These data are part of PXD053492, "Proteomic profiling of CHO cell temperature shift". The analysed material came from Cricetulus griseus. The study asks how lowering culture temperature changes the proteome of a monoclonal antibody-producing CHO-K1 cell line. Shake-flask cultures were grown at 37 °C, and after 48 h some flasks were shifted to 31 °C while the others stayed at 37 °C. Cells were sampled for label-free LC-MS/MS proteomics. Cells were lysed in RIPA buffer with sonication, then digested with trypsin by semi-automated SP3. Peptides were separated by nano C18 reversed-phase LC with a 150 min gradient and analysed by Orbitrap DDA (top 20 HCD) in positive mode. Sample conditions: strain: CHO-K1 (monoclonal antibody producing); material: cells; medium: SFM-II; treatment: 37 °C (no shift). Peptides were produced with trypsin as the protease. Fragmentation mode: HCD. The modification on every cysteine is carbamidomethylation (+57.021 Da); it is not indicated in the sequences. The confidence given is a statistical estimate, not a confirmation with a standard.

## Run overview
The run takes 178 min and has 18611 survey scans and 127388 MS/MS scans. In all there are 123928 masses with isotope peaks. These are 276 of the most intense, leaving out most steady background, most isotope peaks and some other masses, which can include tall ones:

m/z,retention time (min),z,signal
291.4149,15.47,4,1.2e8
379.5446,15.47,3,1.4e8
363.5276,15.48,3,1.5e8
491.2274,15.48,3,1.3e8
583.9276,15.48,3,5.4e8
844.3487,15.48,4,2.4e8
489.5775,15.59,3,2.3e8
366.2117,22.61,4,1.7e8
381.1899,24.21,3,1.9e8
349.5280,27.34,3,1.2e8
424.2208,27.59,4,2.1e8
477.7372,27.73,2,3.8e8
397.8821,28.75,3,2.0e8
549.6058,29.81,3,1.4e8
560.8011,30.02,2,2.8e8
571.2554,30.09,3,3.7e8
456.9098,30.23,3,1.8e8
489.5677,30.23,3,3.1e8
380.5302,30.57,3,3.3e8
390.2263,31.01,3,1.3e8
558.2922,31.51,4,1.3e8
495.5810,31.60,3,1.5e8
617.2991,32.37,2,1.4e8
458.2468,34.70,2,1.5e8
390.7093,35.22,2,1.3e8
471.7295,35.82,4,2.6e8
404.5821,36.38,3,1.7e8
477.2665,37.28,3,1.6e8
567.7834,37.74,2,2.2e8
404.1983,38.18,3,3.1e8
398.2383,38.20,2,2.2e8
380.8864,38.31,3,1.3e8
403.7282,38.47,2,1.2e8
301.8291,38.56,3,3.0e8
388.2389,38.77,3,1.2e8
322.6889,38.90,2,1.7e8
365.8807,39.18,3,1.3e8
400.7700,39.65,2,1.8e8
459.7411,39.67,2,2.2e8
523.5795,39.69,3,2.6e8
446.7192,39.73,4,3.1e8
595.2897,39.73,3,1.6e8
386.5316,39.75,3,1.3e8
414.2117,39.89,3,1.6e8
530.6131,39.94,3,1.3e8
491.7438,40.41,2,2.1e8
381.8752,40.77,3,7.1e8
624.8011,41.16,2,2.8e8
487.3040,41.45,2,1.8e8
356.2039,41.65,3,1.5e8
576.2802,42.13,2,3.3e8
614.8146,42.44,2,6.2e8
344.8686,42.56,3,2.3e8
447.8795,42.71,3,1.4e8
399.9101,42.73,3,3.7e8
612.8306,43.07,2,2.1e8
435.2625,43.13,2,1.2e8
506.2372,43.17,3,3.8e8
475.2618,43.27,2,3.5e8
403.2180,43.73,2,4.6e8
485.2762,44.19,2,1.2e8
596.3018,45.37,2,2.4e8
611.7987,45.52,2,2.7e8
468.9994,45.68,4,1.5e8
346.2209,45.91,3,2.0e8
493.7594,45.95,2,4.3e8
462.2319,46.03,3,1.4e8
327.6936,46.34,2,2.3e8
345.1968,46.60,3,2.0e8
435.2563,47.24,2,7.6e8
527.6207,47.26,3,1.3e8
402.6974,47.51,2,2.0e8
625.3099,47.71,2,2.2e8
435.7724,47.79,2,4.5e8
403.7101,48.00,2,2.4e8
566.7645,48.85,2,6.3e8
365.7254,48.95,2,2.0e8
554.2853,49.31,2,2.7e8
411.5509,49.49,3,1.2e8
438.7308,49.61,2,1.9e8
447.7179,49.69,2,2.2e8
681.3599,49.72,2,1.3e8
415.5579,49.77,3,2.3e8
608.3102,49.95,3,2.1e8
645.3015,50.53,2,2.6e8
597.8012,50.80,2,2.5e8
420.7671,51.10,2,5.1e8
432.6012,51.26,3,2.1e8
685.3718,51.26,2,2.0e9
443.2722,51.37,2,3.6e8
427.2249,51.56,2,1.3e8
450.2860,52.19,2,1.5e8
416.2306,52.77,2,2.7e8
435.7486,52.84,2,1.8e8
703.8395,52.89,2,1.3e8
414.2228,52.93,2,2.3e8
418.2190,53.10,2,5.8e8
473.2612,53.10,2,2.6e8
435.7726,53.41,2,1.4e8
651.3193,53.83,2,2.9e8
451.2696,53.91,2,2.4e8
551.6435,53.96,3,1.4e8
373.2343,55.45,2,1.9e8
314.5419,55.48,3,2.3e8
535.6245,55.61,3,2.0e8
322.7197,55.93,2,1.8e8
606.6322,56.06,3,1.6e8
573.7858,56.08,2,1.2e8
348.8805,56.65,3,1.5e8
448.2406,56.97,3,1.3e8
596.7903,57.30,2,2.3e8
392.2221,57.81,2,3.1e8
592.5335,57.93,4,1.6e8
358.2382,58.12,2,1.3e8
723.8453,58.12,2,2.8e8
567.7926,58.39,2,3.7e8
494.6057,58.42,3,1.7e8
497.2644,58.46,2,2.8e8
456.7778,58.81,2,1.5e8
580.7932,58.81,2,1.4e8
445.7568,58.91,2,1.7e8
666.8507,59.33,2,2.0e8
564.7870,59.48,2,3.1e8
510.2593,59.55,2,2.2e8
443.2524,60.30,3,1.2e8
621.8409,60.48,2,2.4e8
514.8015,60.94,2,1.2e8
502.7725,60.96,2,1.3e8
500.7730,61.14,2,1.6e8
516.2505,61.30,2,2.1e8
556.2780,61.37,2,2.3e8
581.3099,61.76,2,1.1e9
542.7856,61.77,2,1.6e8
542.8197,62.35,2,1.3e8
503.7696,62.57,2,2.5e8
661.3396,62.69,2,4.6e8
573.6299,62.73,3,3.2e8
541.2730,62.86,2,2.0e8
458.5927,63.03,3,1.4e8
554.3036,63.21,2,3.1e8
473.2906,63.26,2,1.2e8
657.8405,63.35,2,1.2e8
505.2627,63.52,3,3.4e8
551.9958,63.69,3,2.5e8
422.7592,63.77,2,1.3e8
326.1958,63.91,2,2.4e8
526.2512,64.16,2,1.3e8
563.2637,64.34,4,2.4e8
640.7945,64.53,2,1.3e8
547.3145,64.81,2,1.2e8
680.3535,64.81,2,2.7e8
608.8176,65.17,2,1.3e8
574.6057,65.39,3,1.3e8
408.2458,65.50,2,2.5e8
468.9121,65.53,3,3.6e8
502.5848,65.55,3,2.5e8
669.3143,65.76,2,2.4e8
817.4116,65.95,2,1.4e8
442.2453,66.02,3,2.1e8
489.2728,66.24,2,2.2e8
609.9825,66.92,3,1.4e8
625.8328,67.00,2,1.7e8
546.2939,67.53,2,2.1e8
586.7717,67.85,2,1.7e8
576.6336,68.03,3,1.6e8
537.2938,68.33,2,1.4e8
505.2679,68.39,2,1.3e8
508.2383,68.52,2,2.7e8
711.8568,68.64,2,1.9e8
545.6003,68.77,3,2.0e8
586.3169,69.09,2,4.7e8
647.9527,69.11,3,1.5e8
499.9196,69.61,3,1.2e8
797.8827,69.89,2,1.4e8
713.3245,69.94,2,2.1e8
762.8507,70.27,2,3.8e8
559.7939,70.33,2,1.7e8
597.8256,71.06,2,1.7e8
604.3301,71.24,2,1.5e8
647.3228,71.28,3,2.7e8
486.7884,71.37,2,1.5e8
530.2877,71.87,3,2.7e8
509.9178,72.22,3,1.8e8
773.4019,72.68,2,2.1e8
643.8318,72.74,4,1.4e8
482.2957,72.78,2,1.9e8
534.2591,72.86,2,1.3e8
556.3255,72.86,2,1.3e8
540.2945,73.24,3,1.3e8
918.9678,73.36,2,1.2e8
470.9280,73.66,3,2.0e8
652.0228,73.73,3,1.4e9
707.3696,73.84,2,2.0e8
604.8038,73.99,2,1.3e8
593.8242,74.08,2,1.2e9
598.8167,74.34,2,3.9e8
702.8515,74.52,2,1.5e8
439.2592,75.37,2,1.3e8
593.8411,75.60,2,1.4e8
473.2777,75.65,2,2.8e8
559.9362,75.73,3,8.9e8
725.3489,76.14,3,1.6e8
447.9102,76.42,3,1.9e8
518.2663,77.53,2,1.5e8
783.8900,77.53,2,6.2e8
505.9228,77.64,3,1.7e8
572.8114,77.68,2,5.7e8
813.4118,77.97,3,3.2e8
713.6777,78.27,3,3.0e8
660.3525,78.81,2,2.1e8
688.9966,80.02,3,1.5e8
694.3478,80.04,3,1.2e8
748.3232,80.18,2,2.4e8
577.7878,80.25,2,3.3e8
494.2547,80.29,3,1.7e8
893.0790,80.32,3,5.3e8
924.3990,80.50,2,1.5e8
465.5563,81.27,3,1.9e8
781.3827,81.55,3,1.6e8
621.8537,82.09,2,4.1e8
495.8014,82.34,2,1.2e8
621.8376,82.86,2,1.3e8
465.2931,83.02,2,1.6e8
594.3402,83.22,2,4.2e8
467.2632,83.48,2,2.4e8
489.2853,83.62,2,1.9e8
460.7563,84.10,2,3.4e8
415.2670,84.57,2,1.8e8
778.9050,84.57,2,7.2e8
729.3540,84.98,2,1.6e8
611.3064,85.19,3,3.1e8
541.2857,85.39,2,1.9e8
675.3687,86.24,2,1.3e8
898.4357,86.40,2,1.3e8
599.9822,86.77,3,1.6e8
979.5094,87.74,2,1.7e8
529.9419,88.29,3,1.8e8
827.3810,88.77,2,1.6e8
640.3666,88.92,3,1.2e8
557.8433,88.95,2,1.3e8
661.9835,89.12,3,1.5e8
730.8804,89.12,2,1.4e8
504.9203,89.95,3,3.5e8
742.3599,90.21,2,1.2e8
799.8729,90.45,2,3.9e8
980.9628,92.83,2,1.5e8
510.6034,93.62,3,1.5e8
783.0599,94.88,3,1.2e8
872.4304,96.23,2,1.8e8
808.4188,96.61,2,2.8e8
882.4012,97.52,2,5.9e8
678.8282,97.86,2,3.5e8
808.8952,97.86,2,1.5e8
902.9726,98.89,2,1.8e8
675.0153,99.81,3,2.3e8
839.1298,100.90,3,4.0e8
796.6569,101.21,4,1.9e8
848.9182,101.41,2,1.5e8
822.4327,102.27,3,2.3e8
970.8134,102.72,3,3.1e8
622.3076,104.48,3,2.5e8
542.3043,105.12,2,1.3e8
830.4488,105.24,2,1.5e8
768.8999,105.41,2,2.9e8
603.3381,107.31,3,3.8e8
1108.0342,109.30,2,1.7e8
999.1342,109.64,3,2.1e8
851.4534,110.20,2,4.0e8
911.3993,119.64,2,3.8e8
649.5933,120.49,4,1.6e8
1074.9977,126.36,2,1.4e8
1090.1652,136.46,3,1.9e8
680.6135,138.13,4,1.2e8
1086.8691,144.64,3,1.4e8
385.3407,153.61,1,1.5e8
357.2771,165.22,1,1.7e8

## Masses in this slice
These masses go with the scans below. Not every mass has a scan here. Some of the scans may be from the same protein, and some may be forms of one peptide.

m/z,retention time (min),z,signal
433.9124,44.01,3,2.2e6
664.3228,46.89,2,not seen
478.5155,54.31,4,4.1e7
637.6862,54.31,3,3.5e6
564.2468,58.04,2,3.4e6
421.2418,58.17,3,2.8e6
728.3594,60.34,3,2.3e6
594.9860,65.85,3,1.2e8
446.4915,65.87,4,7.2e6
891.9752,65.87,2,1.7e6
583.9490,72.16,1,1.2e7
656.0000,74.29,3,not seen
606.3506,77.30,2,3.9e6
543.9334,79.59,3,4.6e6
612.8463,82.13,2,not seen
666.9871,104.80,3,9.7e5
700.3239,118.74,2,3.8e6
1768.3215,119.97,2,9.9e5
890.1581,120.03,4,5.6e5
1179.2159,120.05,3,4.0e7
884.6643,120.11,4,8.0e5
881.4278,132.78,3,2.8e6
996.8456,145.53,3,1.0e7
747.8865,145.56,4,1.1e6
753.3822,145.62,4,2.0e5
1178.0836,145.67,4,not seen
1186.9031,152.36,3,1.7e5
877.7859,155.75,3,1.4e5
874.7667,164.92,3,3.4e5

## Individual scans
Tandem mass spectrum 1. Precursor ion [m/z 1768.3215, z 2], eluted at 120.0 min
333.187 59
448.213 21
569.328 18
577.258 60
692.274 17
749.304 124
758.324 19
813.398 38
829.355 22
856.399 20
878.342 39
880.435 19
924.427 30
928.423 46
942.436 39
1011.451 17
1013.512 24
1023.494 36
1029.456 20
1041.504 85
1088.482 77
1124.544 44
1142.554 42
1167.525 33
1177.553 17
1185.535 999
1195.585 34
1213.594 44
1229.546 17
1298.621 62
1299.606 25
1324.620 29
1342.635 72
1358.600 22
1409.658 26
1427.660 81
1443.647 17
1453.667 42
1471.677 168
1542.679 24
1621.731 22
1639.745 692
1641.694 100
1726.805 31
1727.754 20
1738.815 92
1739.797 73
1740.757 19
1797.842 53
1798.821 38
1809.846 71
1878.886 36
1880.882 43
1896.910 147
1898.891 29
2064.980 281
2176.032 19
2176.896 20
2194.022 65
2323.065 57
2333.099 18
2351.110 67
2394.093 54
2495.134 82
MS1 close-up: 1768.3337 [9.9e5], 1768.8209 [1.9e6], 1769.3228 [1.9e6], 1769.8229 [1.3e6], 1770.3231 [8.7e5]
Top hit: LGLGIDEDEVTAEEPSAAVPDEIPPLEGDEDASR, probability 0.99
From: Heat shock protein 90 alpha (cytosolic), class B member 1 (LOC100754792, A0A8C2MUK8)
Assignments:
  333.187 y(3)
  448.213 y(4)
  569.328 b(6)
  577.258 y(5)
  749.304 y(7)
  813.398 b(8)
  878.342 y(8)
  924.427 b(9)-H2O
  942.436 b(9)
  1013.512 a(10)
  1023.494 b(10)-H2O
  1041.504 b(10)
  1088.482 y(10)
  1124.544 b(11)-H2O
  1142.554 b(11)
  1167.525 y(11)-H2O
  1185.535 y(11)
  1195.585 b(12)-H2O
  1213.594 b(12)
  1298.621 y(12)
  1324.620 b(13)-H2O
  1342.635 b(13)
  1409.658 y(13)-H2O
  1427.660 y(13)
  1453.667 b(14)-H2O
  1471.677 b(14)
  1542.679 y(14)
  1621.731 y(15)-H2O
  1639.745 y(15)
  1726.805 b(17)
  1738.815 y(16)
  1797.842 b(18)
  1809.846 y(17)
  1878.886 b(19)-H2O
  1880.882 y(18)
  1896.910 b(19)
  2064.980 y(20)
  2194.022 y(21)
  2323.065 y(22)
  2333.099 b(23)-H2O
  2351.110 b(23)
  2394.093 y(23)
  2495.134 y(24)

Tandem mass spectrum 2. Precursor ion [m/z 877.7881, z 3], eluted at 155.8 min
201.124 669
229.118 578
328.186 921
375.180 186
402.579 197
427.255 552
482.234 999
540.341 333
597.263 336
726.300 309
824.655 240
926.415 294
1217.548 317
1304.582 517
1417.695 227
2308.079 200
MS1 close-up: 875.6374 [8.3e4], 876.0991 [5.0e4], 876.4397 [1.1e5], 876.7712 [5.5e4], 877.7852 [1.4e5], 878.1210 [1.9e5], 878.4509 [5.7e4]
Top hit: DLVVLLFETALLSSGFSLEDPQTH, probability 0.90
From: Heat shock protein 90 alpha (cytosolic), class B member 1 (LOC100754792, A0A8C2MUK8)
Assignments:
  201.124 a(2)
  229.118 b(2)
  328.186 b(3)
  427.255 b(4)
  482.234 y(4)
  540.341 b(5)
  597.263 y(5)
  726.300 y(6)
  926.415 y(8)
  1217.548 y(11)
  1304.582 y(12)

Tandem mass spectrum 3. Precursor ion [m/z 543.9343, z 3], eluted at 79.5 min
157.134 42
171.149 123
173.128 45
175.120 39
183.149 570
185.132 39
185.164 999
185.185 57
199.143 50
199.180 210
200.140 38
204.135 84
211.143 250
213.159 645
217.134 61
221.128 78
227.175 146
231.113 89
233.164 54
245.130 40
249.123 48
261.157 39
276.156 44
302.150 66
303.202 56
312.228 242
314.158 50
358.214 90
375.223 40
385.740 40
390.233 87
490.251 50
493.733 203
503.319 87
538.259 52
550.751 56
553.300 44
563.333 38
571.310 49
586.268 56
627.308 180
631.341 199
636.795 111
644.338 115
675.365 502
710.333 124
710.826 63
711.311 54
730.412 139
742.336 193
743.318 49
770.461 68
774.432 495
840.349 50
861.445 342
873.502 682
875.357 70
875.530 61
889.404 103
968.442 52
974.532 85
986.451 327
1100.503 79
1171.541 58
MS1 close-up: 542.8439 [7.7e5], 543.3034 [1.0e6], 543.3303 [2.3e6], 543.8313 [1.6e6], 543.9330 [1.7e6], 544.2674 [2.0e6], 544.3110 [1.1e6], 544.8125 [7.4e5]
Top hit: PLFTANPFDHDVEK, probability 0.99
From: Signal transducing adapter molecule 2 isoform X1 (Stam2, A0A9J7JU78)
Assignments:
  183.149 a(2)
  211.143 b(2)
  276.156 y(2)
  314.158 y(5)²⁺
  358.214 b(3)
  375.223 y(3)
  490.251 y(4)
  493.733 y(8)²⁺
  538.259 precursor-NH3³⁺
  550.751 y(9)²⁺
  586.268 y(10)²⁺
  627.308 y(5)
  636.795 y(11)²⁺
  644.338 b(6)
  710.333 y(12)²⁺
  711.311 internal-PFDHDV
  742.336 y(6)
  889.404 y(7)
  968.442 y(8)-H2O
  986.451 y(8)
  1100.503 y(9)
  1171.541 y(10)
Likely co-fragmented peptide: VIVVGDLSVGK, charge 2, m/z 543.33; its peaks: y(2) 204.135, b(2) 213.159, y(3) 303.202, b(3) 312.228, y(4) 390.233, y(5) 503.319, y(7) 675.365, y(8) 774.432, y(9) 873.502

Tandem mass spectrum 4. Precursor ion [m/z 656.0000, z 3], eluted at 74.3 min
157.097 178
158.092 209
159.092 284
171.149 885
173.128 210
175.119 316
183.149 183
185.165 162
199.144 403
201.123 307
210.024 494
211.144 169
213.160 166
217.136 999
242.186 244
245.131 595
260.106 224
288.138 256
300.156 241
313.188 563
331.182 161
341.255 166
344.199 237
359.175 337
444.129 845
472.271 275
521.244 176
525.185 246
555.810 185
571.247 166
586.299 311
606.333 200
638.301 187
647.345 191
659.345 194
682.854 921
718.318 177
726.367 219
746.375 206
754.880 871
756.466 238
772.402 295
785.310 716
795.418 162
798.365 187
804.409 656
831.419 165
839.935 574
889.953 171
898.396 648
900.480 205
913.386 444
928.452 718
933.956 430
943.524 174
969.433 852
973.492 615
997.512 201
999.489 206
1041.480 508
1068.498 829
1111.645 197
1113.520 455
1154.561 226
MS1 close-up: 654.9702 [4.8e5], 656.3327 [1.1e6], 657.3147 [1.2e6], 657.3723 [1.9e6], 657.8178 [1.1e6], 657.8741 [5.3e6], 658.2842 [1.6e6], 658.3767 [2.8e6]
Top hit: VGMAVGSPLLKDNVCYSR, probability 0.99
From: Large ribosomal subunit protein mL66 (LOC113832540, A0A9J7EYW3)
Assignments:
  157.097 b(2)
  158.092 y(1)-NH3
  175.119 y(1)
  260.106 internal-GMA
  288.138 b(3)
  331.182 a(4)
  359.175 b(4)
  521.244 y(8)²⁺
  682.854 y(11)²⁺
  726.367 y(12)²⁺
  746.375 y(13)-NH3²⁺
  754.880 y(13)²⁺
  795.418 y(14)-H2O²⁺
  798.365 y(6)
  804.409 y(14)²⁺
  831.419 y(15)-NH3²⁺
  839.935 y(15)²⁺
  913.386 y(7)
  933.956 y(17)²⁺
  1041.480 y(8)
  1154.561 y(9)

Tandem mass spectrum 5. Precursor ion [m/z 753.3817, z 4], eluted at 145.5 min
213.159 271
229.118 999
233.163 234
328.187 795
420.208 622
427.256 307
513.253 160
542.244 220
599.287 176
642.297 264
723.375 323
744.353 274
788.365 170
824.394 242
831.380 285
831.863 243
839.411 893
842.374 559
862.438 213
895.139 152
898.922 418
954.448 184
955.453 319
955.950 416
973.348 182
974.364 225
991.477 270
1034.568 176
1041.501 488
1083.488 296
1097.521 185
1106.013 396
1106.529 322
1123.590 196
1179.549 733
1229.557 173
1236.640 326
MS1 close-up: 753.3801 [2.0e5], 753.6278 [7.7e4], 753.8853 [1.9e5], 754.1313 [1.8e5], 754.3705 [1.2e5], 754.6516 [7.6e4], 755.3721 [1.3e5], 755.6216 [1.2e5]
Top hit: no confident match

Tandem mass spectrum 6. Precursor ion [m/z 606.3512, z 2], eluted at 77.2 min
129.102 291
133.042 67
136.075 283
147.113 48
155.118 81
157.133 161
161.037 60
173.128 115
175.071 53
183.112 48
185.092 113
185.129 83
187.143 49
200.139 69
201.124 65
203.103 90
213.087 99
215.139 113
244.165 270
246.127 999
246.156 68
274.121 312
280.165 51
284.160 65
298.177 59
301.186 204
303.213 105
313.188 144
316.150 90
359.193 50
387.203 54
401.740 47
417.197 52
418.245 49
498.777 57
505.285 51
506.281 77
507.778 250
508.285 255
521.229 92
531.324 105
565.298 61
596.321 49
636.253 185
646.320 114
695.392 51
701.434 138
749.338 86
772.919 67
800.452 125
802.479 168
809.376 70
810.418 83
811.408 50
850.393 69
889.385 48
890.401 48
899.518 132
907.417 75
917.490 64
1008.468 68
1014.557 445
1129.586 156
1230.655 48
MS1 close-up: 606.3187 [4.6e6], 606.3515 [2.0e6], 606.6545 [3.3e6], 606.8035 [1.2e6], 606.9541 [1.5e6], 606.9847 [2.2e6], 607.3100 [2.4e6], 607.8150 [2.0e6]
Top hit: ALQVLQSIDPK, probability 0.90
From: Signal transducing adapter molecule 2 isoform X1 (Stam2, A0A9J7JU78)
Assignments:
  129.102 y(1)-H2O
  147.113 y(1)
  157.133 a(2)
  185.129 b(2)
  244.165 y(2)
  313.188 b(3)
  359.193 y(3)
  505.285 y(9)-H2O²⁺
  800.452 y(7)
  899.518 y(8)
Likely co-fragmented peptide: CILTTVDPDTGIIDRK, charge 3, m/z 606.32; its peaks: b(2) 274.121, y(2) 303.213, y(3) 418.245, y(4) 531.324, y(6) 701.434, y(7) 802.479, y(9) 1014.557, y(10) 1129.586

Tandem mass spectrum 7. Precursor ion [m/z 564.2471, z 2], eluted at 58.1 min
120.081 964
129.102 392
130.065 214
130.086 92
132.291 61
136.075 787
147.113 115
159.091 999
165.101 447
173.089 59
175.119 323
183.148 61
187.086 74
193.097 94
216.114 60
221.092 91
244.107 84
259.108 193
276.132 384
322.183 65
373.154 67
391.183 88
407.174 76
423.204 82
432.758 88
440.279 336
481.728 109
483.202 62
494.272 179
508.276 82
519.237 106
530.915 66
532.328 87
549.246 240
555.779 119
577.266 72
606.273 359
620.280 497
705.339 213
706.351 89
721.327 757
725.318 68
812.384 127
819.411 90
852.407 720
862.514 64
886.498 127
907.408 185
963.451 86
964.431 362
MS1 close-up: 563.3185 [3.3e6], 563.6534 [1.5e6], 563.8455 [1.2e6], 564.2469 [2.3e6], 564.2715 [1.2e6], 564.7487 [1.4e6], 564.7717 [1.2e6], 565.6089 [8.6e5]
Top hit: YGWTANMER, probability 0.99
From: Heat shock protein 90 alpha (cytosolic), class B member 1 (LOC100754792, A0A8C2MUK8)
Assignments:
  136.075 imm. Y
  159.091 imm. W
  175.119 y(1)
  193.097 a(2)
  221.092 b(2)
  407.174 b(3)
  549.246 y(4)
  620.280 y(5)
  721.327 y(6)
  907.408 y(7)
  964.431 y(8)

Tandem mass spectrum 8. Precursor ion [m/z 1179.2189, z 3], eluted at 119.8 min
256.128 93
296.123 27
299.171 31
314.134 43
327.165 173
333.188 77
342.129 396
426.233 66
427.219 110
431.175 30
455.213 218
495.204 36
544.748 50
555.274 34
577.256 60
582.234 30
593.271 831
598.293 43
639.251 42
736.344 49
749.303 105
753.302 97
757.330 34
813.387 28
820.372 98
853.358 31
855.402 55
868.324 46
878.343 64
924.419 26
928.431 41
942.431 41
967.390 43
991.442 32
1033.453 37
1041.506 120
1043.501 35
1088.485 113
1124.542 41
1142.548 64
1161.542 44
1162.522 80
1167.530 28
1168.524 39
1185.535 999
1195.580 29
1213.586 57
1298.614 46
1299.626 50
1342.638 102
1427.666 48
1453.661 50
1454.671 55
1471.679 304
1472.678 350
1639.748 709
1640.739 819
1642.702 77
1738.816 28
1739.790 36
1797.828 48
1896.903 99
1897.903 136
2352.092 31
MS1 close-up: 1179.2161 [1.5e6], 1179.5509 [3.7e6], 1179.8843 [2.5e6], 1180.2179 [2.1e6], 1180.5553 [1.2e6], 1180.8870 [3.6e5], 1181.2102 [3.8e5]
The same neutral mass as scan 1, at another charge and at about the same time. Recurring here: scan 1's y(7), y(8), y(10), y(11), y(12), y(13), y(15) and y(16).
Top hit: LGLGIDEDEVTAEEPSAAVPDEIPPLEGDEDASR, probability 0.99
From: Heat shock protein 90 alpha (cytosolic), class B member 1 (LOC100754792, A0A8C2MUK8)
Assignments:
  256.128 internal-PSA
  296.123 internal-EPS-H2O
  314.134 internal-EPS
  327.165 internal-PSAA
  333.188 y(3)
  342.129 internal-PDE
  426.233 internal-PSAAV
  431.175 internal-TAEE
  455.213 internal-PDEI
  544.748 y(10)²⁺
  577.256 y(5)
  593.271 y(11)²⁺
  749.303 y(7)
  813.387 b(8)
  820.372 y(15)²⁺
  878.343 y(8)
  924.419 b(9)-H2O
  942.431 b(9)
  991.442 y(9)
  1041.506 b(10)
  1088.485 y(10)
  1124.542 b(11)-H2O
  1142.548 b(11)
  1167.530 y(11)-H2O
  1168.524 y(11)-NH3
  1185.535 y(11)
  1195.580 b(12)-H2O
  1213.586 b(12)
  1298.614 y(12)
  1299.626 y(12) iso1
  1342.638 b(13)
  1427.666 y(13)
  1453.661 b(14)-H2O
  1454.671 b(14)-H2O iso1
  1471.679 b(14)
  1472.678 b(14) iso1
  1639.748 y(15)
  1640.739 y(15) iso1
  1738.816 y(16)
  1797.828 b(18)
  1896.903 b(19)
  1897.903 b(19) iso1

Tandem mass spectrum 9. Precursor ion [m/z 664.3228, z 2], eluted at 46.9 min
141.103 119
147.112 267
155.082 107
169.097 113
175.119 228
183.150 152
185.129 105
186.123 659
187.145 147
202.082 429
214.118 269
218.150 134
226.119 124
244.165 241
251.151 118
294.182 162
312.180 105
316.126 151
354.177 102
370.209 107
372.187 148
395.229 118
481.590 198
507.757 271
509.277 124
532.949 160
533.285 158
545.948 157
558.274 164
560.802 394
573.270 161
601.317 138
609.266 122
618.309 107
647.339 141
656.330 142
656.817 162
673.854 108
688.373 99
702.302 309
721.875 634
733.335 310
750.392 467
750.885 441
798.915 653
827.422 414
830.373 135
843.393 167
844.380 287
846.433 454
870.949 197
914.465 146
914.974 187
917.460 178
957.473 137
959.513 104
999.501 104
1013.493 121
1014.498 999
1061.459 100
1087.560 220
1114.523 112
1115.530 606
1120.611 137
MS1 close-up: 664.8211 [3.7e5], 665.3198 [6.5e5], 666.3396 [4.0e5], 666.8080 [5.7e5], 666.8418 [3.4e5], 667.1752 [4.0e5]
Top hit: NVTGLCLEEHR, probability 0.90
From: Large ribosomal subunit protein mL66 (LOC113832540, A0A9J7EYW3)
Assignments:
  175.119 y(1)
  186.123 a(2)
  214.118 b(2)
  312.180 y(2)
  354.177 b(4)-H2O
  372.187 b(4)
  843.393 y(6)
  1013.493 y(8)
  1114.523 y(9)

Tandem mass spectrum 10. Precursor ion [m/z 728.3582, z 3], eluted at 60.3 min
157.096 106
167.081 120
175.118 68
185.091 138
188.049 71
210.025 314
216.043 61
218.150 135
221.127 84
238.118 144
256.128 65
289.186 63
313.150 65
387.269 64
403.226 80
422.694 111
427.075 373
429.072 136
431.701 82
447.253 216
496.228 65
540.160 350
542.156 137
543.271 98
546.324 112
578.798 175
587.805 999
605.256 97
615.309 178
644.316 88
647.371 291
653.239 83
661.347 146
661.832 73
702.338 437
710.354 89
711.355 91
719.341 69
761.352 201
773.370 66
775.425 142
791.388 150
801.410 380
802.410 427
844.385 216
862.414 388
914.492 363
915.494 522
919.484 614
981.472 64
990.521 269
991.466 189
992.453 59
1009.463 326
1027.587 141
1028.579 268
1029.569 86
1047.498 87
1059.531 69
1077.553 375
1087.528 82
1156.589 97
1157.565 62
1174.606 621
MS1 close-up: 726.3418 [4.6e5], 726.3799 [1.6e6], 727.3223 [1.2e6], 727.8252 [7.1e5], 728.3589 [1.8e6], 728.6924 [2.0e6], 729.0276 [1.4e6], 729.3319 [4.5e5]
Top hit: SMKEEGVTFPSAGSQTVSAAAK, probability 0.99
From: Signal transducing adapter molecule 2 isoform X1 (Stam2, A0A9J7JU78)
Assignments:
  157.096 internal-GV
  167.081 internal-PS-H2O
  185.091 internal-PS
  218.150 y(2)
  238.118 internal-PSA-H2O
  256.128 internal-PSA
  289.186 y(3)
  313.150 internal-PSAG
  422.694 b(8)-H2O²⁺
  431.701 b(8)²⁺
  447.253 y(5)
  496.228 b(9)-H2O²⁺
  546.324 y(6)
  578.798 y(13)-H2O²⁺
  587.805 y(13)²⁺
  605.256 b(5)
  647.371 y(7)
  661.347 y(14)²⁺
  761.352 b(7)
  775.425 y(8)
  844.385 b(8)-H2O
  919.484 y(10)
  981.472 a(9)
  990.521 y(11)
  1009.463 b(9)
  1059.531 y(12)-H2O
  1077.553 y(12)
  1156.589 y(13)-H2O
  1174.606 y(13)

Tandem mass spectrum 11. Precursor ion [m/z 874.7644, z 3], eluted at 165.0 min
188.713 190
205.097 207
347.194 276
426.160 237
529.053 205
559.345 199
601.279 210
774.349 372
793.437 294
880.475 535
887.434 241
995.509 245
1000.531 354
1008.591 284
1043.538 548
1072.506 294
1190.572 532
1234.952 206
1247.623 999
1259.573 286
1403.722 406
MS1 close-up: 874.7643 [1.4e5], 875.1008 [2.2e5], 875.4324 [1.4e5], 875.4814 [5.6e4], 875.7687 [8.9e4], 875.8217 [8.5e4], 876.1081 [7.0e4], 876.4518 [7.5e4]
Top hit: QAGADISMIGQFGVGFYSAYLVAEK, probability 0.90
From: Heat shock protein 90 alpha (cytosolic), class B member 1 (LOC100754792, A0A8C2MUK8)
Assignments:
  205.097 internal-FG
  347.194 y(3)
  426.160 b(5)-NH3
  559.345 y(5)
  774.349 b(8)
  793.437 y(7)
  880.475 y(8)
  887.434 b(9)
  1043.538 y(9)
  1072.506 b(11)
  1247.623 y(11)
  1259.573 b(13)-NH3
  1403.722 y(13)

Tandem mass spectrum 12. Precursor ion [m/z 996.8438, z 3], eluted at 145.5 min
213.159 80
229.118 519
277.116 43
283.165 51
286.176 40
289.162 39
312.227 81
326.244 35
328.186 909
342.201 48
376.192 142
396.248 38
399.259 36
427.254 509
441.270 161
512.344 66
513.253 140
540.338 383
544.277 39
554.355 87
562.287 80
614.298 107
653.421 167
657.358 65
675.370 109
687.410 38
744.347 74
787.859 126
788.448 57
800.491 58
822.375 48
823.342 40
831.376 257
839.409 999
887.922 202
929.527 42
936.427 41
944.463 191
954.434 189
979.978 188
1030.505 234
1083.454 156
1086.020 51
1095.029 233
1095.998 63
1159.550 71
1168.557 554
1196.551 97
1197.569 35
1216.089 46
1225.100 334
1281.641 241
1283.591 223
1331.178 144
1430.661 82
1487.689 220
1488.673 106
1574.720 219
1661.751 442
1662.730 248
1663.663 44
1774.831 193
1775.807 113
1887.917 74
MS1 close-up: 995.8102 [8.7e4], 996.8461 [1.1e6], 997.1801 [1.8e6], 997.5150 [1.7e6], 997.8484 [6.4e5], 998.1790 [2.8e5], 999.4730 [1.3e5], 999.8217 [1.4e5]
Compared with scan 2, this peptide measures about 357.17 Da heavier. The peaks in common include that scan's b(2), b(3), b(4) and b(5). Shifted by that mass: that scan's y(4) to 839.409 (y(7) here), y(5) to 954.434 (y(8) here), y(8) to 1283.591 (y(11) here), y(11) to 1574.720 (y(14) here), y(12) to 1661.751 (y(15) here).
Top hit: DLVVLLFETALLSSGFSLEDPQTHSNR, probability 0.99
From: Heat shock protein 90 alpha (cytosolic), class B member 1 (LOC100754792, A0A8C2MUK8)
Assignments:
  213.159 internal-LV
  229.118 b(2)
  277.116 internal-FE
  286.176 internal-TAL
  289.162 y(2)
  312.227 internal-LVV
  326.244 internal-VLL
  328.186 b(3)
  376.192 y(3)
  399.259 a(4)
  427.254 b(4)
  512.344 a(5)
  513.253 y(4)
  540.338 b(5)
  614.298 y(5)
  653.421 b(6)
  744.347 y(13)²⁺
  787.859 y(14)²⁺
  800.491 b(7)
  822.375 y(7)-NH3
  831.376 y(15)²⁺
  839.409 y(7)
  887.922 y(16)²⁺
  929.527 b(8)
  936.427 y(8)-H2O
  944.463 y(17)²⁺
  954.434 y(8)
  979.978 y(18)²⁺
  1030.505 y(19)²⁺
  1086.020 y(20)-H2O²⁺
  1095.029 y(20)²⁺
  1159.550 y(21)-H2O²⁺
  1168.557 y(21)²⁺
  1196.551 y(10)
  1216.089 y(22)-H2O²⁺
  1225.100 y(22)²⁺
  1281.641 y(23)²⁺
  1283.591 y(11)
  1331.178 y(24)²⁺
  1430.661 y(12)
  1487.689 y(13)
  1574.720 y(14)
  1661.751 y(15)
  1774.831 y(16)
  1887.917 y(17)

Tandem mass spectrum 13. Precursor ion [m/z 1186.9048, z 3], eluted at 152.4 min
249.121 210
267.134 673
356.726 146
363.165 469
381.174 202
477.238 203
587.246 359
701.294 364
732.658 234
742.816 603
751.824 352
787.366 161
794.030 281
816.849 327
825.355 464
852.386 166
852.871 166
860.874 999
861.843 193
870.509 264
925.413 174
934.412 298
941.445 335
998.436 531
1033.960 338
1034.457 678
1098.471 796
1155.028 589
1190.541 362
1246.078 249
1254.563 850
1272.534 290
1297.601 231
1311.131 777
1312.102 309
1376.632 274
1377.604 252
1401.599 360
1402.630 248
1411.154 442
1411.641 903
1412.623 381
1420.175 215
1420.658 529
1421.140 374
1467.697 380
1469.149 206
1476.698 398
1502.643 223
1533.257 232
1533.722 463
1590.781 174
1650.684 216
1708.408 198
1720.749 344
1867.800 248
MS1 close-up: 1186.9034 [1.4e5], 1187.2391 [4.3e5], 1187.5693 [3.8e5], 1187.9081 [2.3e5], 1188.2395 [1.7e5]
Top hit: PEEVHHGEEEVETFAFQAEIAQLMSLIINTF, probability 0.99
From: Heat shock protein 90 alpha (cytosolic), class B member 1 (LOC100754792, A0A8C2MUK8)
Assignments:
  249.121 y(2)-H2O
  267.134 y(2)
  363.165 y(3)-H2O
  381.174 y(3)
  477.238 y(4)-NH3
  587.246 b(10)²⁺
  701.294 b(12)²⁺
  742.816 b(13)-H2O²⁺
  751.824 b(13)²⁺
  825.355 b(14)²⁺
  860.874 b(15)²⁺
  925.413 b(16)-H2O²⁺
  934.412 b(16)²⁺
  998.436 b(17)²⁺
  1033.960 b(18)²⁺
  1034.457 b(18)²⁺ iso1
  1098.471 b(19)²⁺
  1155.028 b(20)²⁺
  1190.541 b(21)²⁺
  1246.078 b(22)-NH3²⁺
  1254.563 b(22)²⁺
  1272.534 b(11)
  1311.131 b(23)²⁺
  1376.632 b(24)²⁺
  1401.599 b(12)
  1411.154 b(25)-H2O²⁺
  1411.641 b(25)-NH3²⁺
  1420.175 b(25)²⁺
  1467.697 b(26)-H2O²⁺
  1476.698 b(26)²⁺
  1502.643 b(13)
  1533.257 b(27)²⁺
  1720.749 b(15)
  1867.800 b(16)

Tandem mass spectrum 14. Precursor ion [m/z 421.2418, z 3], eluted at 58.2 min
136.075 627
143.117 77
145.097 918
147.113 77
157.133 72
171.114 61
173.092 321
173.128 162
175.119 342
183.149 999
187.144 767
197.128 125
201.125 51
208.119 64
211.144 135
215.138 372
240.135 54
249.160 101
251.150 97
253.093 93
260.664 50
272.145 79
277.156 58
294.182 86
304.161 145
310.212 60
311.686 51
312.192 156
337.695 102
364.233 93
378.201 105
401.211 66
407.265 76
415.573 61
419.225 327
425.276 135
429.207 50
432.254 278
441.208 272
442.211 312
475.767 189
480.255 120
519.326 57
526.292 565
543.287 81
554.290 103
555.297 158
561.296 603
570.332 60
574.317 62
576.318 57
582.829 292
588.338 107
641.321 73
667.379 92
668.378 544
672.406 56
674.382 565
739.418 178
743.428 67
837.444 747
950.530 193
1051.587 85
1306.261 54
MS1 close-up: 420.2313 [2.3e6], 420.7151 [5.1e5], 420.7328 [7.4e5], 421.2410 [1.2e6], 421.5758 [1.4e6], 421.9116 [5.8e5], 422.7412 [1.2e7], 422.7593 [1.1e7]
Top hit: PITLYLEKER, probability 0.99
From: Heat shock protein 90 alpha (cytosolic), class B member 1 (LOC100754792, A0A8C2MUK8)
Assignments:
  136.075 imm. Y
  175.119 y(1)
  183.149 a(2)
  187.144 internal-IT-CO
  197.128 internal-IT-H2O
  208.119 y(3)-NH3²⁺
  211.144 b(2)
  215.138 internal-IT
  249.160 internal-LY-CO
  272.145 y(4)-H2O²⁺
  277.156 internal-LY
  294.182 b(3)-H2O
  304.161 y(2)
  312.192 b(3)
  337.695 y(5)²⁺
  378.201 internal-TLY
  407.265 b(4)-H2O
  419.225 y(6)²⁺
  425.276 b(4)
  432.254 y(3)
  475.767 y(7)²⁺
  526.292 y(8)²⁺
  543.287 y(4)-H2O
  561.296 y(4)
  570.332 b(5)-H2O
  574.317 y(9)-NH3²⁺
  582.829 y(9)²⁺
  588.338 b(5)
  674.382 y(5)
  837.444 y(6)
  950.530 y(7)

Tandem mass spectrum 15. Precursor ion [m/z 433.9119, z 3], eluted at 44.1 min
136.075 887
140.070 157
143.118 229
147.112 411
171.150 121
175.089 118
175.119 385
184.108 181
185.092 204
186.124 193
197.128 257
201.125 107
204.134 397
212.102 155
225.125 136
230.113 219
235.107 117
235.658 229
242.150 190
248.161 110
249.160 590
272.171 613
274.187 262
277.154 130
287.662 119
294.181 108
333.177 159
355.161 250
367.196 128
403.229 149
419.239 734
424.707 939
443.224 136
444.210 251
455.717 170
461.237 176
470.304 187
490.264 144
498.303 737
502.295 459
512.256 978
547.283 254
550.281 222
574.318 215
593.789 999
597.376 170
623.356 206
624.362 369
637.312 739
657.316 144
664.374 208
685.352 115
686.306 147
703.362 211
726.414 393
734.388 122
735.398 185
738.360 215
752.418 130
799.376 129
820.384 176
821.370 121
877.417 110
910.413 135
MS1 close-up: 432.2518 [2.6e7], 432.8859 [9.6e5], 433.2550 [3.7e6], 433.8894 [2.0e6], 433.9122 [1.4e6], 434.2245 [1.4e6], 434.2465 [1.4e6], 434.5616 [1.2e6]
Top hit: LREVVEIQEGK, probability 0.99
From: Large ribosomal subunit protein mL66 (LOC113832540, A0A9J7EYW3)
Assignments:
  147.112 y(1)
  186.124 y(2)-H2O
  204.134 y(2)
  287.662 y(5)²⁺
  333.177 y(3)
  443.224 y(4)-H2O
  444.210 y(4)-NH3
  461.237 y(4)
  498.303 b(4)
  574.318 y(5)
  597.376 b(5)
  685.352 y(6)-H2O
  703.362 y(6)
  726.414 b(6)

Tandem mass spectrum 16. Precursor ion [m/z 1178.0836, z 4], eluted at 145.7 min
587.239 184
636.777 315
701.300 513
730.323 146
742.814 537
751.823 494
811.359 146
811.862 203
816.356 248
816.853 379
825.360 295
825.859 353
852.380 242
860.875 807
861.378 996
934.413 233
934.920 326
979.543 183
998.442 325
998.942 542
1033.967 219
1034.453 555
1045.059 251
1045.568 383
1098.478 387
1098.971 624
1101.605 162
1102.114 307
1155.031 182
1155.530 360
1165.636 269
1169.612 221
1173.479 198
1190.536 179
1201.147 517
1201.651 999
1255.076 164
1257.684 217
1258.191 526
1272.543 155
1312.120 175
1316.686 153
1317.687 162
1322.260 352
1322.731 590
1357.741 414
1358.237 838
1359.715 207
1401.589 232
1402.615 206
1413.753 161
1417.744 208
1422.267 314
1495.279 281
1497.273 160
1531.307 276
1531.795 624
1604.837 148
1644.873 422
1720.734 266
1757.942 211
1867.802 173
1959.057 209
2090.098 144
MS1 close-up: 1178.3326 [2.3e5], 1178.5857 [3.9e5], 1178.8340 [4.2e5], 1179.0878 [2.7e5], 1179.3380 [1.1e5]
Relative to scan 13, the neutral mass is about 1150.61 Da heavier. Shared peaks include scan 13's b(15)²⁺, b(16), b(16)²⁺, b(17)²⁺, b(18)²⁺, b(19)²⁺, b(20)²⁺ and b(21)²⁺. Moved by the same mass: scan 13's y(2) to 1417.744 (y(11) here), y(3) to 1531.795 (y(12) here).
Top hit: PEEVHHGEEEVETFAFQAEIAQLMSLIINTFYSNKEIFLR, probability 0.99
From: Heat shock protein 90 alpha (cytosolic), class B member 1 (LOC100754792, A0A8C2MUK8)
Assignments:
  587.239 b(10)²⁺
  636.777 b(11)²⁺
  701.300 b(12)²⁺
  742.814 b(13)-H2O²⁺
  751.823 b(13)²⁺
  816.356 b(14)-H2O²⁺
  816.853 b(14)-H2O²⁺ iso1
  825.360 b(14)²⁺
  825.859 b(14)²⁺ iso1
  860.875 b(15)²⁺
  861.378 b(15)²⁺ iso1
  934.413 b(16)²⁺
  934.920 b(16)²⁺ iso1
  979.543 y(16)²⁺
  998.442 b(17)²⁺
  998.942 b(17)²⁺ iso1
  1033.967 b(18)²⁺
  1045.059 y(17)²⁺
  1045.568 y(17)²⁺ iso1
  1098.478 b(19)²⁺
  1098.971 b(19)²⁺ iso1
  1101.605 y(18)²⁺
  1102.114 y(18)²⁺ iso1
  1155.031 b(20)²⁺
  1155.530 b(20)²⁺ iso1
  1165.636 y(19)²⁺
  1169.612 y(9)
  1173.479 b(10)
  1190.536 b(21)²⁺
  1201.147 y(20)²⁺
  1201.651 y(20)²⁺ iso1
  1257.684 y(21)²⁺
  1258.191 y(21)²⁺ iso1
  1272.543 b(11)
  1316.686 y(10)
  1317.687 y(10) iso1
  1357.741 y(23)²⁺
  1358.237 y(23)²⁺ iso1
  1401.589 b(12)
  1417.744 y(11)
  1495.279 y(25)²⁺
  1531.795 y(12)
  1644.873 y(13)
  1720.734 b(15)
  1757.942 y(14)
  1867.802 b(16)

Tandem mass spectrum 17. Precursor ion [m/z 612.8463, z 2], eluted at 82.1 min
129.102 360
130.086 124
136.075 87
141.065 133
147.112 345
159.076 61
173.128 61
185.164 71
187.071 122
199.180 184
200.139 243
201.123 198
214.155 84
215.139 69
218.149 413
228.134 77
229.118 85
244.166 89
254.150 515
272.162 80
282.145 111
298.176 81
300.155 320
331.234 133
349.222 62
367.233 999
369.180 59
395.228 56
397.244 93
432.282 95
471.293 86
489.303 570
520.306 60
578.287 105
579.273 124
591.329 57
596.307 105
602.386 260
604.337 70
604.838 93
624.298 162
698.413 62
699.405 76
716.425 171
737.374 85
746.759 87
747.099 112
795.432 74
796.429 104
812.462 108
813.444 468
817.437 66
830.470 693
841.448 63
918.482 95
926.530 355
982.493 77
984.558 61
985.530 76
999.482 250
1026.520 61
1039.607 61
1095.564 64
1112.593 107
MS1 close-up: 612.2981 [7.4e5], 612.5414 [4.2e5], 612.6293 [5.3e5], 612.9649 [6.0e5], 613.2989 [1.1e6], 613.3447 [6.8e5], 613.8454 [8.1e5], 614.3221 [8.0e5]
Top hit: no reliable match

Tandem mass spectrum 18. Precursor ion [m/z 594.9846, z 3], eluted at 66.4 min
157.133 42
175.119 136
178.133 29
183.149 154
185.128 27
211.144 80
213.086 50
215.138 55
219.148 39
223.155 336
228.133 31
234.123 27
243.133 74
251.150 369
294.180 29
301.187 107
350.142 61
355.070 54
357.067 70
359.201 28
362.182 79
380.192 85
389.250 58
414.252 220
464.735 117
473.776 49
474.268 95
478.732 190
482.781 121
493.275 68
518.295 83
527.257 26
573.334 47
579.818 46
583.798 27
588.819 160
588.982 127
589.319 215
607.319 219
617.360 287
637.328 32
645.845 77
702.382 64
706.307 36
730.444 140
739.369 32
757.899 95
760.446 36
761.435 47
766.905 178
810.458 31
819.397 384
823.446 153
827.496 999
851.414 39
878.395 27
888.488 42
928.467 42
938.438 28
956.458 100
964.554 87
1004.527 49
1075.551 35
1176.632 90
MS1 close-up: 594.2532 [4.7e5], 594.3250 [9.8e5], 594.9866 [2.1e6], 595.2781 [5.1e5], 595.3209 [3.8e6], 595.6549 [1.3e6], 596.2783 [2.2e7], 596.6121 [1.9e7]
Top hit: HLEINPDHPIVETLR, probability 0.99
From: Heat shock protein 90 alpha (cytosolic), class B member 1 (LOC100754792, A0A8C2MUK8)
Assignments:
  175.119 y(1)
  183.149 internal-PI-CO
  211.144 internal-PI
  213.086 internal-PD
  215.138 internal-TL
  223.155 a(2)
  228.133 internal-IN
  243.133 internal-LE
  251.150 b(2)
  350.142 internal-PDH
  362.182 b(3)-H2O
  380.192 b(3)
  389.250 y(3)
  414.252 y(7)²⁺
  473.776 y(8)-H2O²⁺
  474.268 y(8)-NH3²⁺
  478.732 b(8)²⁺
  482.781 y(8)²⁺
  493.275 b(4)
  518.295 y(4)
  527.257 b(9)²⁺
  579.818 y(10)-H2O²⁺
  583.798 b(10)²⁺
  588.819 y(10)²⁺
  588.982 precursor-H2O³⁺
  589.319 precursor-H2O³⁺ iso1
  607.319 b(5)
  617.360 y(5)
  637.328 y(11)-NH3²⁺
  645.845 y(11)²⁺
  702.382 y(12)²⁺
  730.444 y(6)
  739.369 b(13)-H2O²⁺
  757.899 y(13)-H2O²⁺
  766.905 y(13)²⁺
  819.397 b(7)
  823.446 y(14)²⁺
  827.496 y(7)
  928.467 a(8)
  938.438 b(8)-H2O
  956.458 b(8)
  964.554 y(8)
  1176.632 y(10)

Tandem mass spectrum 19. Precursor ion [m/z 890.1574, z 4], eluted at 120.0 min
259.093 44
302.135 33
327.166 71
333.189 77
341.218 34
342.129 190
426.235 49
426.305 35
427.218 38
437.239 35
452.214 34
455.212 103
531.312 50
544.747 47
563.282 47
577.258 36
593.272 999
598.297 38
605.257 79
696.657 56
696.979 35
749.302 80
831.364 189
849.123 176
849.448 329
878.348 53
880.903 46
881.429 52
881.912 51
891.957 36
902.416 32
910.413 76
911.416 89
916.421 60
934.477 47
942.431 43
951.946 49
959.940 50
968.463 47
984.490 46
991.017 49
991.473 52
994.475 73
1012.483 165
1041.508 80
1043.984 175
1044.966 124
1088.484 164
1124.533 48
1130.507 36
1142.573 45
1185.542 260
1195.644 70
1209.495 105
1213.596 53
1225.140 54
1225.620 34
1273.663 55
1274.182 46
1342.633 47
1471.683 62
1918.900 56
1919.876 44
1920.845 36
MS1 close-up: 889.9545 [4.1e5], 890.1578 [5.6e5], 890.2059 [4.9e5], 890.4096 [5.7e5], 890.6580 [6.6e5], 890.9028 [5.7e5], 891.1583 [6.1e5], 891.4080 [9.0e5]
Relative to scan 8, the neutral mass is about 21.97 Da heavier. Recurring here: scan 8's y(3), y(5), y(7), y(8), y(10), y(10)²⁺, y(11) and y(11)²⁺. Moved by the same mass, divided by the ion's charge: scan 8's y(15)²⁺ to 831.364.
Top hit: LGLGIDEDEVTAEEPSAAVPDEIPPLEGDEDASR + a sodium ion in place of a proton (+21.982 Da) (site open), probability 0.90
From: Heat shock protein 90 alpha (cytosolic), class B member 1 (LOC100754792, A0A8C2MUK8)
Assignments:
  259.093 internal-EE
  302.135 internal-TAE
  327.166 internal-PSAA
  333.189 y(3)
  341.218 b(4)
  426.235 internal-PSAAV
  437.239 internal-EIPP
  544.747 y(10)²⁺
  577.258 y(5)
  593.272 y(11)²⁺
  749.302 y(7)
  831.364 y(15)²⁺
  878.348 y(8)
  880.903 y(16)²⁺
  916.421 y(17)²⁺
  942.431 b(9)
  951.946 y(18)²⁺
  1041.508 b(10)
  1043.984 y(20)²⁺
  1088.484 y(10)
  1142.573 b(11)
  1185.542 y(11)
  1213.596 b(12)
  1342.633 b(13)
  1471.683 b(14)

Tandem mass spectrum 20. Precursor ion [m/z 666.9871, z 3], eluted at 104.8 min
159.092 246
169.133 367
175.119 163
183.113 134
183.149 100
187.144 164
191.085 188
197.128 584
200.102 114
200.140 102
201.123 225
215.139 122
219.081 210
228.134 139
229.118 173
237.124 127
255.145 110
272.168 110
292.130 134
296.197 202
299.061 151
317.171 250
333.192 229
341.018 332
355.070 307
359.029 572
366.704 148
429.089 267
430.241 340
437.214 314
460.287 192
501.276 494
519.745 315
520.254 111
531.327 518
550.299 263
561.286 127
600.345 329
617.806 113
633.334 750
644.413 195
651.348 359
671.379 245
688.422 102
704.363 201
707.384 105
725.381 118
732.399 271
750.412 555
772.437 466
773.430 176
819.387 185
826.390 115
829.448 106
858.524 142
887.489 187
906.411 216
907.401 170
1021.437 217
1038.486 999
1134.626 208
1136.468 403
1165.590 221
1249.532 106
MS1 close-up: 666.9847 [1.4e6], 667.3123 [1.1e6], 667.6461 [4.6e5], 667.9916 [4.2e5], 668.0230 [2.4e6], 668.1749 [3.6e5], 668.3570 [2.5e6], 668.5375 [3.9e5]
Top hit: HGEIITVLDDSDANWWK, probability 0.99
From: Signal transducing adapter molecule 2 isoform X1 (Stam2, A0A9J7JU78)
Assignments:
  159.092 imm. W
  317.171 b(6)-H2O²⁺
  333.192 y(2)
  366.704 b(7)-H2O²⁺
  437.214 b(4)
  550.299 b(5)
  633.334 b(6)-H2O
  651.348 b(6)
  704.363 y(5)
  732.399 b(7)-H2O
  750.412 b(7)
  819.387 y(6)
  906.411 y(7)
  1021.437 y(8)
  1136.468 y(9)
  1249.532 y(10)

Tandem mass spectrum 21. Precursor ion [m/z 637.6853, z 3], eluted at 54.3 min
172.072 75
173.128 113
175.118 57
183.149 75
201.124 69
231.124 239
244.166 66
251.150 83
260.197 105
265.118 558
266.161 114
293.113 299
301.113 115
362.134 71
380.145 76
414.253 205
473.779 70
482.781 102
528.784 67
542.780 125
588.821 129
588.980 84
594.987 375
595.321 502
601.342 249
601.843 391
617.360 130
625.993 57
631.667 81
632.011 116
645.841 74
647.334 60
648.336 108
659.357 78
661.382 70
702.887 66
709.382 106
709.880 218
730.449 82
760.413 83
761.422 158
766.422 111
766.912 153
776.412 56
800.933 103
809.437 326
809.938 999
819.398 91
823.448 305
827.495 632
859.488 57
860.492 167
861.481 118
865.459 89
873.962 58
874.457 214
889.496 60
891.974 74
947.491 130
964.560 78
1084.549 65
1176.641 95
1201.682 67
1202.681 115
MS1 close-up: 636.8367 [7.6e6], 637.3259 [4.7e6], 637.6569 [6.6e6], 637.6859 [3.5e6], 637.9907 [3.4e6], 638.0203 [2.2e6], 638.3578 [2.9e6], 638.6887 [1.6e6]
Relative to scan 18, the neutral mass is about 128.10 Da heavier. Recurring here: that scan's y(7)²⁺, y(8), y(8)²⁺, y(10), y(10)²⁺, y(11)²⁺, y(13)²⁺ and y(14)²⁺. Moved by the same mass, divided by the ion's charge: scan 18's b(7) to 947.491 (b(8) here), b(8) to 1084.549 (b(9) here), b(8)²⁺ to 542.780 (b(9)²⁺ here).
Top hit: KHLEINPDHPIVETLR, probability 0.99
From: Heat shock protein 90 alpha (cytosolic), class B member 1 (LOC100754792, A0A8C2MUK8)
Assignments:
  175.118 y(1)
  266.161 b(2)
  414.253 y(7)²⁺
  473.779 y(8)-H2O²⁺
  482.781 y(8)²⁺
  542.780 b(9)²⁺
  588.821 y(10)²⁺
  594.987 y(15)³⁺
  595.321 y(15)³⁺ iso1
  617.360 y(5)
  632.011 precursor-NH3³⁺
  645.841 y(11)²⁺
  730.449 y(6)
  766.912 y(13)²⁺
  823.448 y(14)²⁺
  827.495 y(7)
  891.974 y(15)²⁺
  947.491 b(8)
  964.560 y(8)
  1084.549 b(9)
  1176.641 y(10)
Likely co-fragmented peptide: YESLTDPSKLDSGKELK, charge 3, m/z 637.32; its peaks: y(2) 260.197, b(2) 293.113, b(3) 380.145, y(6) 661.382, y(7) 776.412, y(8) 889.496, y(11) 1201.682

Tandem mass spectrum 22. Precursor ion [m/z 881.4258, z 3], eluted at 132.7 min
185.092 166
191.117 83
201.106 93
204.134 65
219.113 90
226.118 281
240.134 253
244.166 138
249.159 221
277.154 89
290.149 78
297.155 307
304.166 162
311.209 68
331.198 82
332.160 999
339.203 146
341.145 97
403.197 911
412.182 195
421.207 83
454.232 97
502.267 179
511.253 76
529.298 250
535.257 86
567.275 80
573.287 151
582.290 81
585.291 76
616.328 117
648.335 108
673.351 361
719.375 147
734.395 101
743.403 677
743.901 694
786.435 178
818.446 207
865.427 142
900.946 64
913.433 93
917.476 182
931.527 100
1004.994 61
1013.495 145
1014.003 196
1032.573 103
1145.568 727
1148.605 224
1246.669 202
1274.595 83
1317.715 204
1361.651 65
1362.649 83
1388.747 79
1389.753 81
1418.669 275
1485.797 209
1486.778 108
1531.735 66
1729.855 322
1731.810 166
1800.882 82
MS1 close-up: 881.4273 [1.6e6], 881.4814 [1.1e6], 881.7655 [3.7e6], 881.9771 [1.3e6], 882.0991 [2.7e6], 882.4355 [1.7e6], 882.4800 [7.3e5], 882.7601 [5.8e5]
Top hit: [Acetyl]-AAFAVDPQAPTLGSEPMMLGSPTSPK, probability 0.99
From: Nucleoporin NUP53 (Nup35, G3H8H1)
Assignments:
  185.092 b(2)
  191.117 internal-AF-CO
  219.113 internal-AF
  226.118 internal-PQ
  244.166 y(2)
  290.149 internal-AFA
  297.155 internal-PQA
  304.166 a(3)
  331.198 y(3)
  332.160 b(3)
  341.145 internal-DPQ
  403.197 b(4)
  412.182 internal-DPQA
  502.267 b(5)
  529.298 y(5)
  573.287 y(11)²⁺
  585.291 internal-PTLGSE
  616.328 y(6)
  673.351 y(7)
  786.435 y(8)
  865.427 y(17)²⁺
  900.946 y(18)²⁺
  913.433 b(9)
  917.476 y(9)
  1004.994 y(20)-NH3²⁺
  1013.495 y(20)²⁺
  1014.003 y(20)²⁺ iso1
  1145.568 y(11)
  1361.651 y(13)
  1362.649 y(13) iso1
  1418.669 y(14)
  1531.735 y(15)
  1729.855 y(17)
  1800.882 y(18)
Likely co-fragmented peptide: LYPAAVDTIVAIMAEGK, charge 2, m/z 881.47; its peaks: y(2) 204.134, b(2) 277.154, y(5) 535.257, y(6) 648.335, y(7) 719.375, y(8) 818.446, y(9) 931.527, y(10) 1032.573, y(12) 1246.669, y(13) 1317.715, y(14) 1388.747, y(15) 1485.797

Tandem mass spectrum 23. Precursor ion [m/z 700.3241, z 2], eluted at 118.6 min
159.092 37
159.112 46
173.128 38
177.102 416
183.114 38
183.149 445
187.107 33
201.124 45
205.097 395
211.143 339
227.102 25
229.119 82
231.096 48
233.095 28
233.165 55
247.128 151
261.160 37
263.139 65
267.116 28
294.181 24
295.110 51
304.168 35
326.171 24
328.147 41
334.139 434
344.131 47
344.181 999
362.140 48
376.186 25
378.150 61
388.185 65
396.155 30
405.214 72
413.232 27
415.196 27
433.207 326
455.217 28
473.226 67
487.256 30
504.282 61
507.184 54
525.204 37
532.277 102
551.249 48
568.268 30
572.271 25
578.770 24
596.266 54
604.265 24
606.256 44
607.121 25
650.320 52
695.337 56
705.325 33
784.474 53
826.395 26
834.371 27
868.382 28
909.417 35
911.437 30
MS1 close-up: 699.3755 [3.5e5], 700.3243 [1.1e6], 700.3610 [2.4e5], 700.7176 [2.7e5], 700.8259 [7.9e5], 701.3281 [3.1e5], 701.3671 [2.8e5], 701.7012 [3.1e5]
Top hit: GFEVVYMTEPID, probability 0.99
From: Heat shock protein 90 alpha (cytosolic), class B member 1 (LOC100754792, A0A8C2MUK8)
Assignments:
  177.102 a(2)
  183.149 internal-PI-CO
  205.097 b(2)
  211.143 internal-PI
  227.102 internal-EP
  229.119 y(2)-H2O
  231.096 internal-TE
  233.095 internal-MT
  247.128 y(2)
  263.139 internal-VY
  267.116 internal-YM-CO
  295.110 internal-YM
  326.171 y(3)-H2O
  328.147 internal-TEP
  334.139 b(3)
  344.181 y(3)
  362.140 internal-MTE
  376.186 internal-FEV
  405.214 a(4)
  415.196 b(4)-H2O
  433.207 b(4)
  455.217 y(4)-H2O
  473.226 y(4)
  504.282 a(5)
  525.204 internal-YMTE
  532.277 b(5)
  695.337 b(6)
  868.382 y(7)
  909.417 b(8)-H2O

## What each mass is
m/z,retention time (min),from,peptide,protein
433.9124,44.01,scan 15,LREVVEIQEGK,Large ribosomal subunit protein mL66 (A0A9J7EYW3)
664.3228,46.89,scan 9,NVTGLCLEEHR,Large ribosomal subunit protein mL66 (A0A9J7EYW3)
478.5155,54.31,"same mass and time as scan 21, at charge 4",KHLEINPDHPIVETLR,"Heat shock protein 90 alpha (cytosolic), class B member 1 (A0A8C2MUK8)"
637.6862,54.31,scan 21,KHLEINPDHPIVETLR,"Heat shock protein 90 alpha (cytosolic), class B member 1 (A0A8C2MUK8)"
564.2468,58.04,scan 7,YGWTANMER,"Heat shock protein 90 alpha (cytosolic), class B member 1 (A0A8C2MUK8)"
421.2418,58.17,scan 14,PITLYLEKER,"Heat shock protein 90 alpha (cytosolic), class B member 1 (A0A8C2MUK8)"
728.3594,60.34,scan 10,SMKEEGVTFPSAGSQTVSAAAK,Stam2
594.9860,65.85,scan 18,HLEINPDHPIVETLR,"Heat shock protein 90 alpha (cytosolic), class B member 1 (A0A8C2MUK8)"
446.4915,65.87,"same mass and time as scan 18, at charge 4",HLEINPDHPIVETLR,"Heat shock protein 90 alpha (cytosolic), class B member 1 (A0A8C2MUK8)"
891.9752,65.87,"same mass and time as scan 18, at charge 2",HLEINPDHPIVETLR,"Heat shock protein 90 alpha (cytosolic), class B member 1 (A0A8C2MUK8)"
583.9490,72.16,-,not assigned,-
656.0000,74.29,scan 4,VGMAVGSPLLKDNVCYSR,Large ribosomal subunit protein mL66 (A0A9J7EYW3)
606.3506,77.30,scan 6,ALQVLQSIDPK,Stam2
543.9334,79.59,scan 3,PLFTANPFDHDVEK,Stam2
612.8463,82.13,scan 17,not assigned,-
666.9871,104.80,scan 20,HGEIITVLDDSDANWWK,Stam2
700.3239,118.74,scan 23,GFEVVYMTEPID,"Heat shock protein 90 alpha (cytosolic), class B member 1 (A0A8C2MUK8)"
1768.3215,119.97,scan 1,LGLGIDEDEVTAEEPSAAVPDEIPPLEGDEDASR,"Heat shock protein 90 alpha (cytosolic), class B member 1 (A0A8C2MUK8)"
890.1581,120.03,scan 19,LGLGIDEDEVTAEEPSAAVPDEIPPLEGDEDASR with a sodium ion in place of a proton (+21.982 Da) (unlocalised),"Heat shock protein 90 alpha (cytosolic), class B member 1 (A0A8C2MUK8)"
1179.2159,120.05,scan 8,LGLGIDEDEVTAEEPSAAVPDEIPPLEGDEDASR,"Heat shock protein 90 alpha (cytosolic), class B member 1 (A0A8C2MUK8)"
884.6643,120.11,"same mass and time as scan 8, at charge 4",LGLGIDEDEVTAEEPSAAVPDEIPPLEGDEDASR,"Heat shock protein 90 alpha (cytosolic), class B member 1 (A0A8C2MUK8)"
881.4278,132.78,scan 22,[Acetyl]-AAFAVDPQAPTLGSEPMMLGSPTSPK,Nup35
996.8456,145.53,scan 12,DLVVLLFETALLSSGFSLEDPQTHSNR,"Heat shock protein 90 alpha (cytosolic), class B member 1 (A0A8C2MUK8)"
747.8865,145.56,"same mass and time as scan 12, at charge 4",DLVVLLFETALLSSGFSLEDPQTHSNR,"Heat shock protein 90 alpha (cytosolic), class B member 1 (A0A8C2MUK8)"
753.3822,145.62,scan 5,not assigned,-
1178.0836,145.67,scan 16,PEEVHHGEEEVETFAFQAEIAQLMSLIINTFYSNKEIFLR,"Heat shock protein 90 alpha (cytosolic), class B member 1 (A0A8C2MUK8)"
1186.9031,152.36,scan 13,PEEVHHGEEEVETFAFQAEIAQLMSLIINTF,"Heat shock protein 90 alpha (cytosolic), class B member 1 (A0A8C2MUK8)"
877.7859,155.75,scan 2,DLVVLLFETALLSSGFSLEDPQTH,"Heat shock protein 90 alpha (cytosolic), class B member 1 (A0A8C2MUK8)"
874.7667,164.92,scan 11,QAGADISMIGQFGVGFYSAYLVAEK,"Heat shock protein 90 alpha (cytosolic), class B member 1 (A0A8C2MUK8)"

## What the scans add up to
- Scans 1, 2, 7, 8, 11, 12, 13, 14, 16, 18, 19, 21 and 23: 11 peptides of Heat shock protein 90 alpha (cytosolic), class B member 1 (LOC100754792, A0A8C2MUK8). These scans cover residues 2-41, 118-142, 212-221, 507-518, 596-604, 624-639, 653-679 and 686-719 of its 724 residues.
- Scans 3, 6, 10 and 20: 4 peptides of Signal transducing adapter molecule 2 isoform X1 (Stam2, A0A9J7JU78). These scans cover residues 2-15, 135-156, 225-241 and 300-310 of its 523 residues.
- Scans 4, 9 and 15: 3 peptides of Large ribosomal subunit protein mL66 (LOC113832540, A0A9J7EYW3). These scans cover residues 35-45, 103-113 and 172-189 of its 196 residues.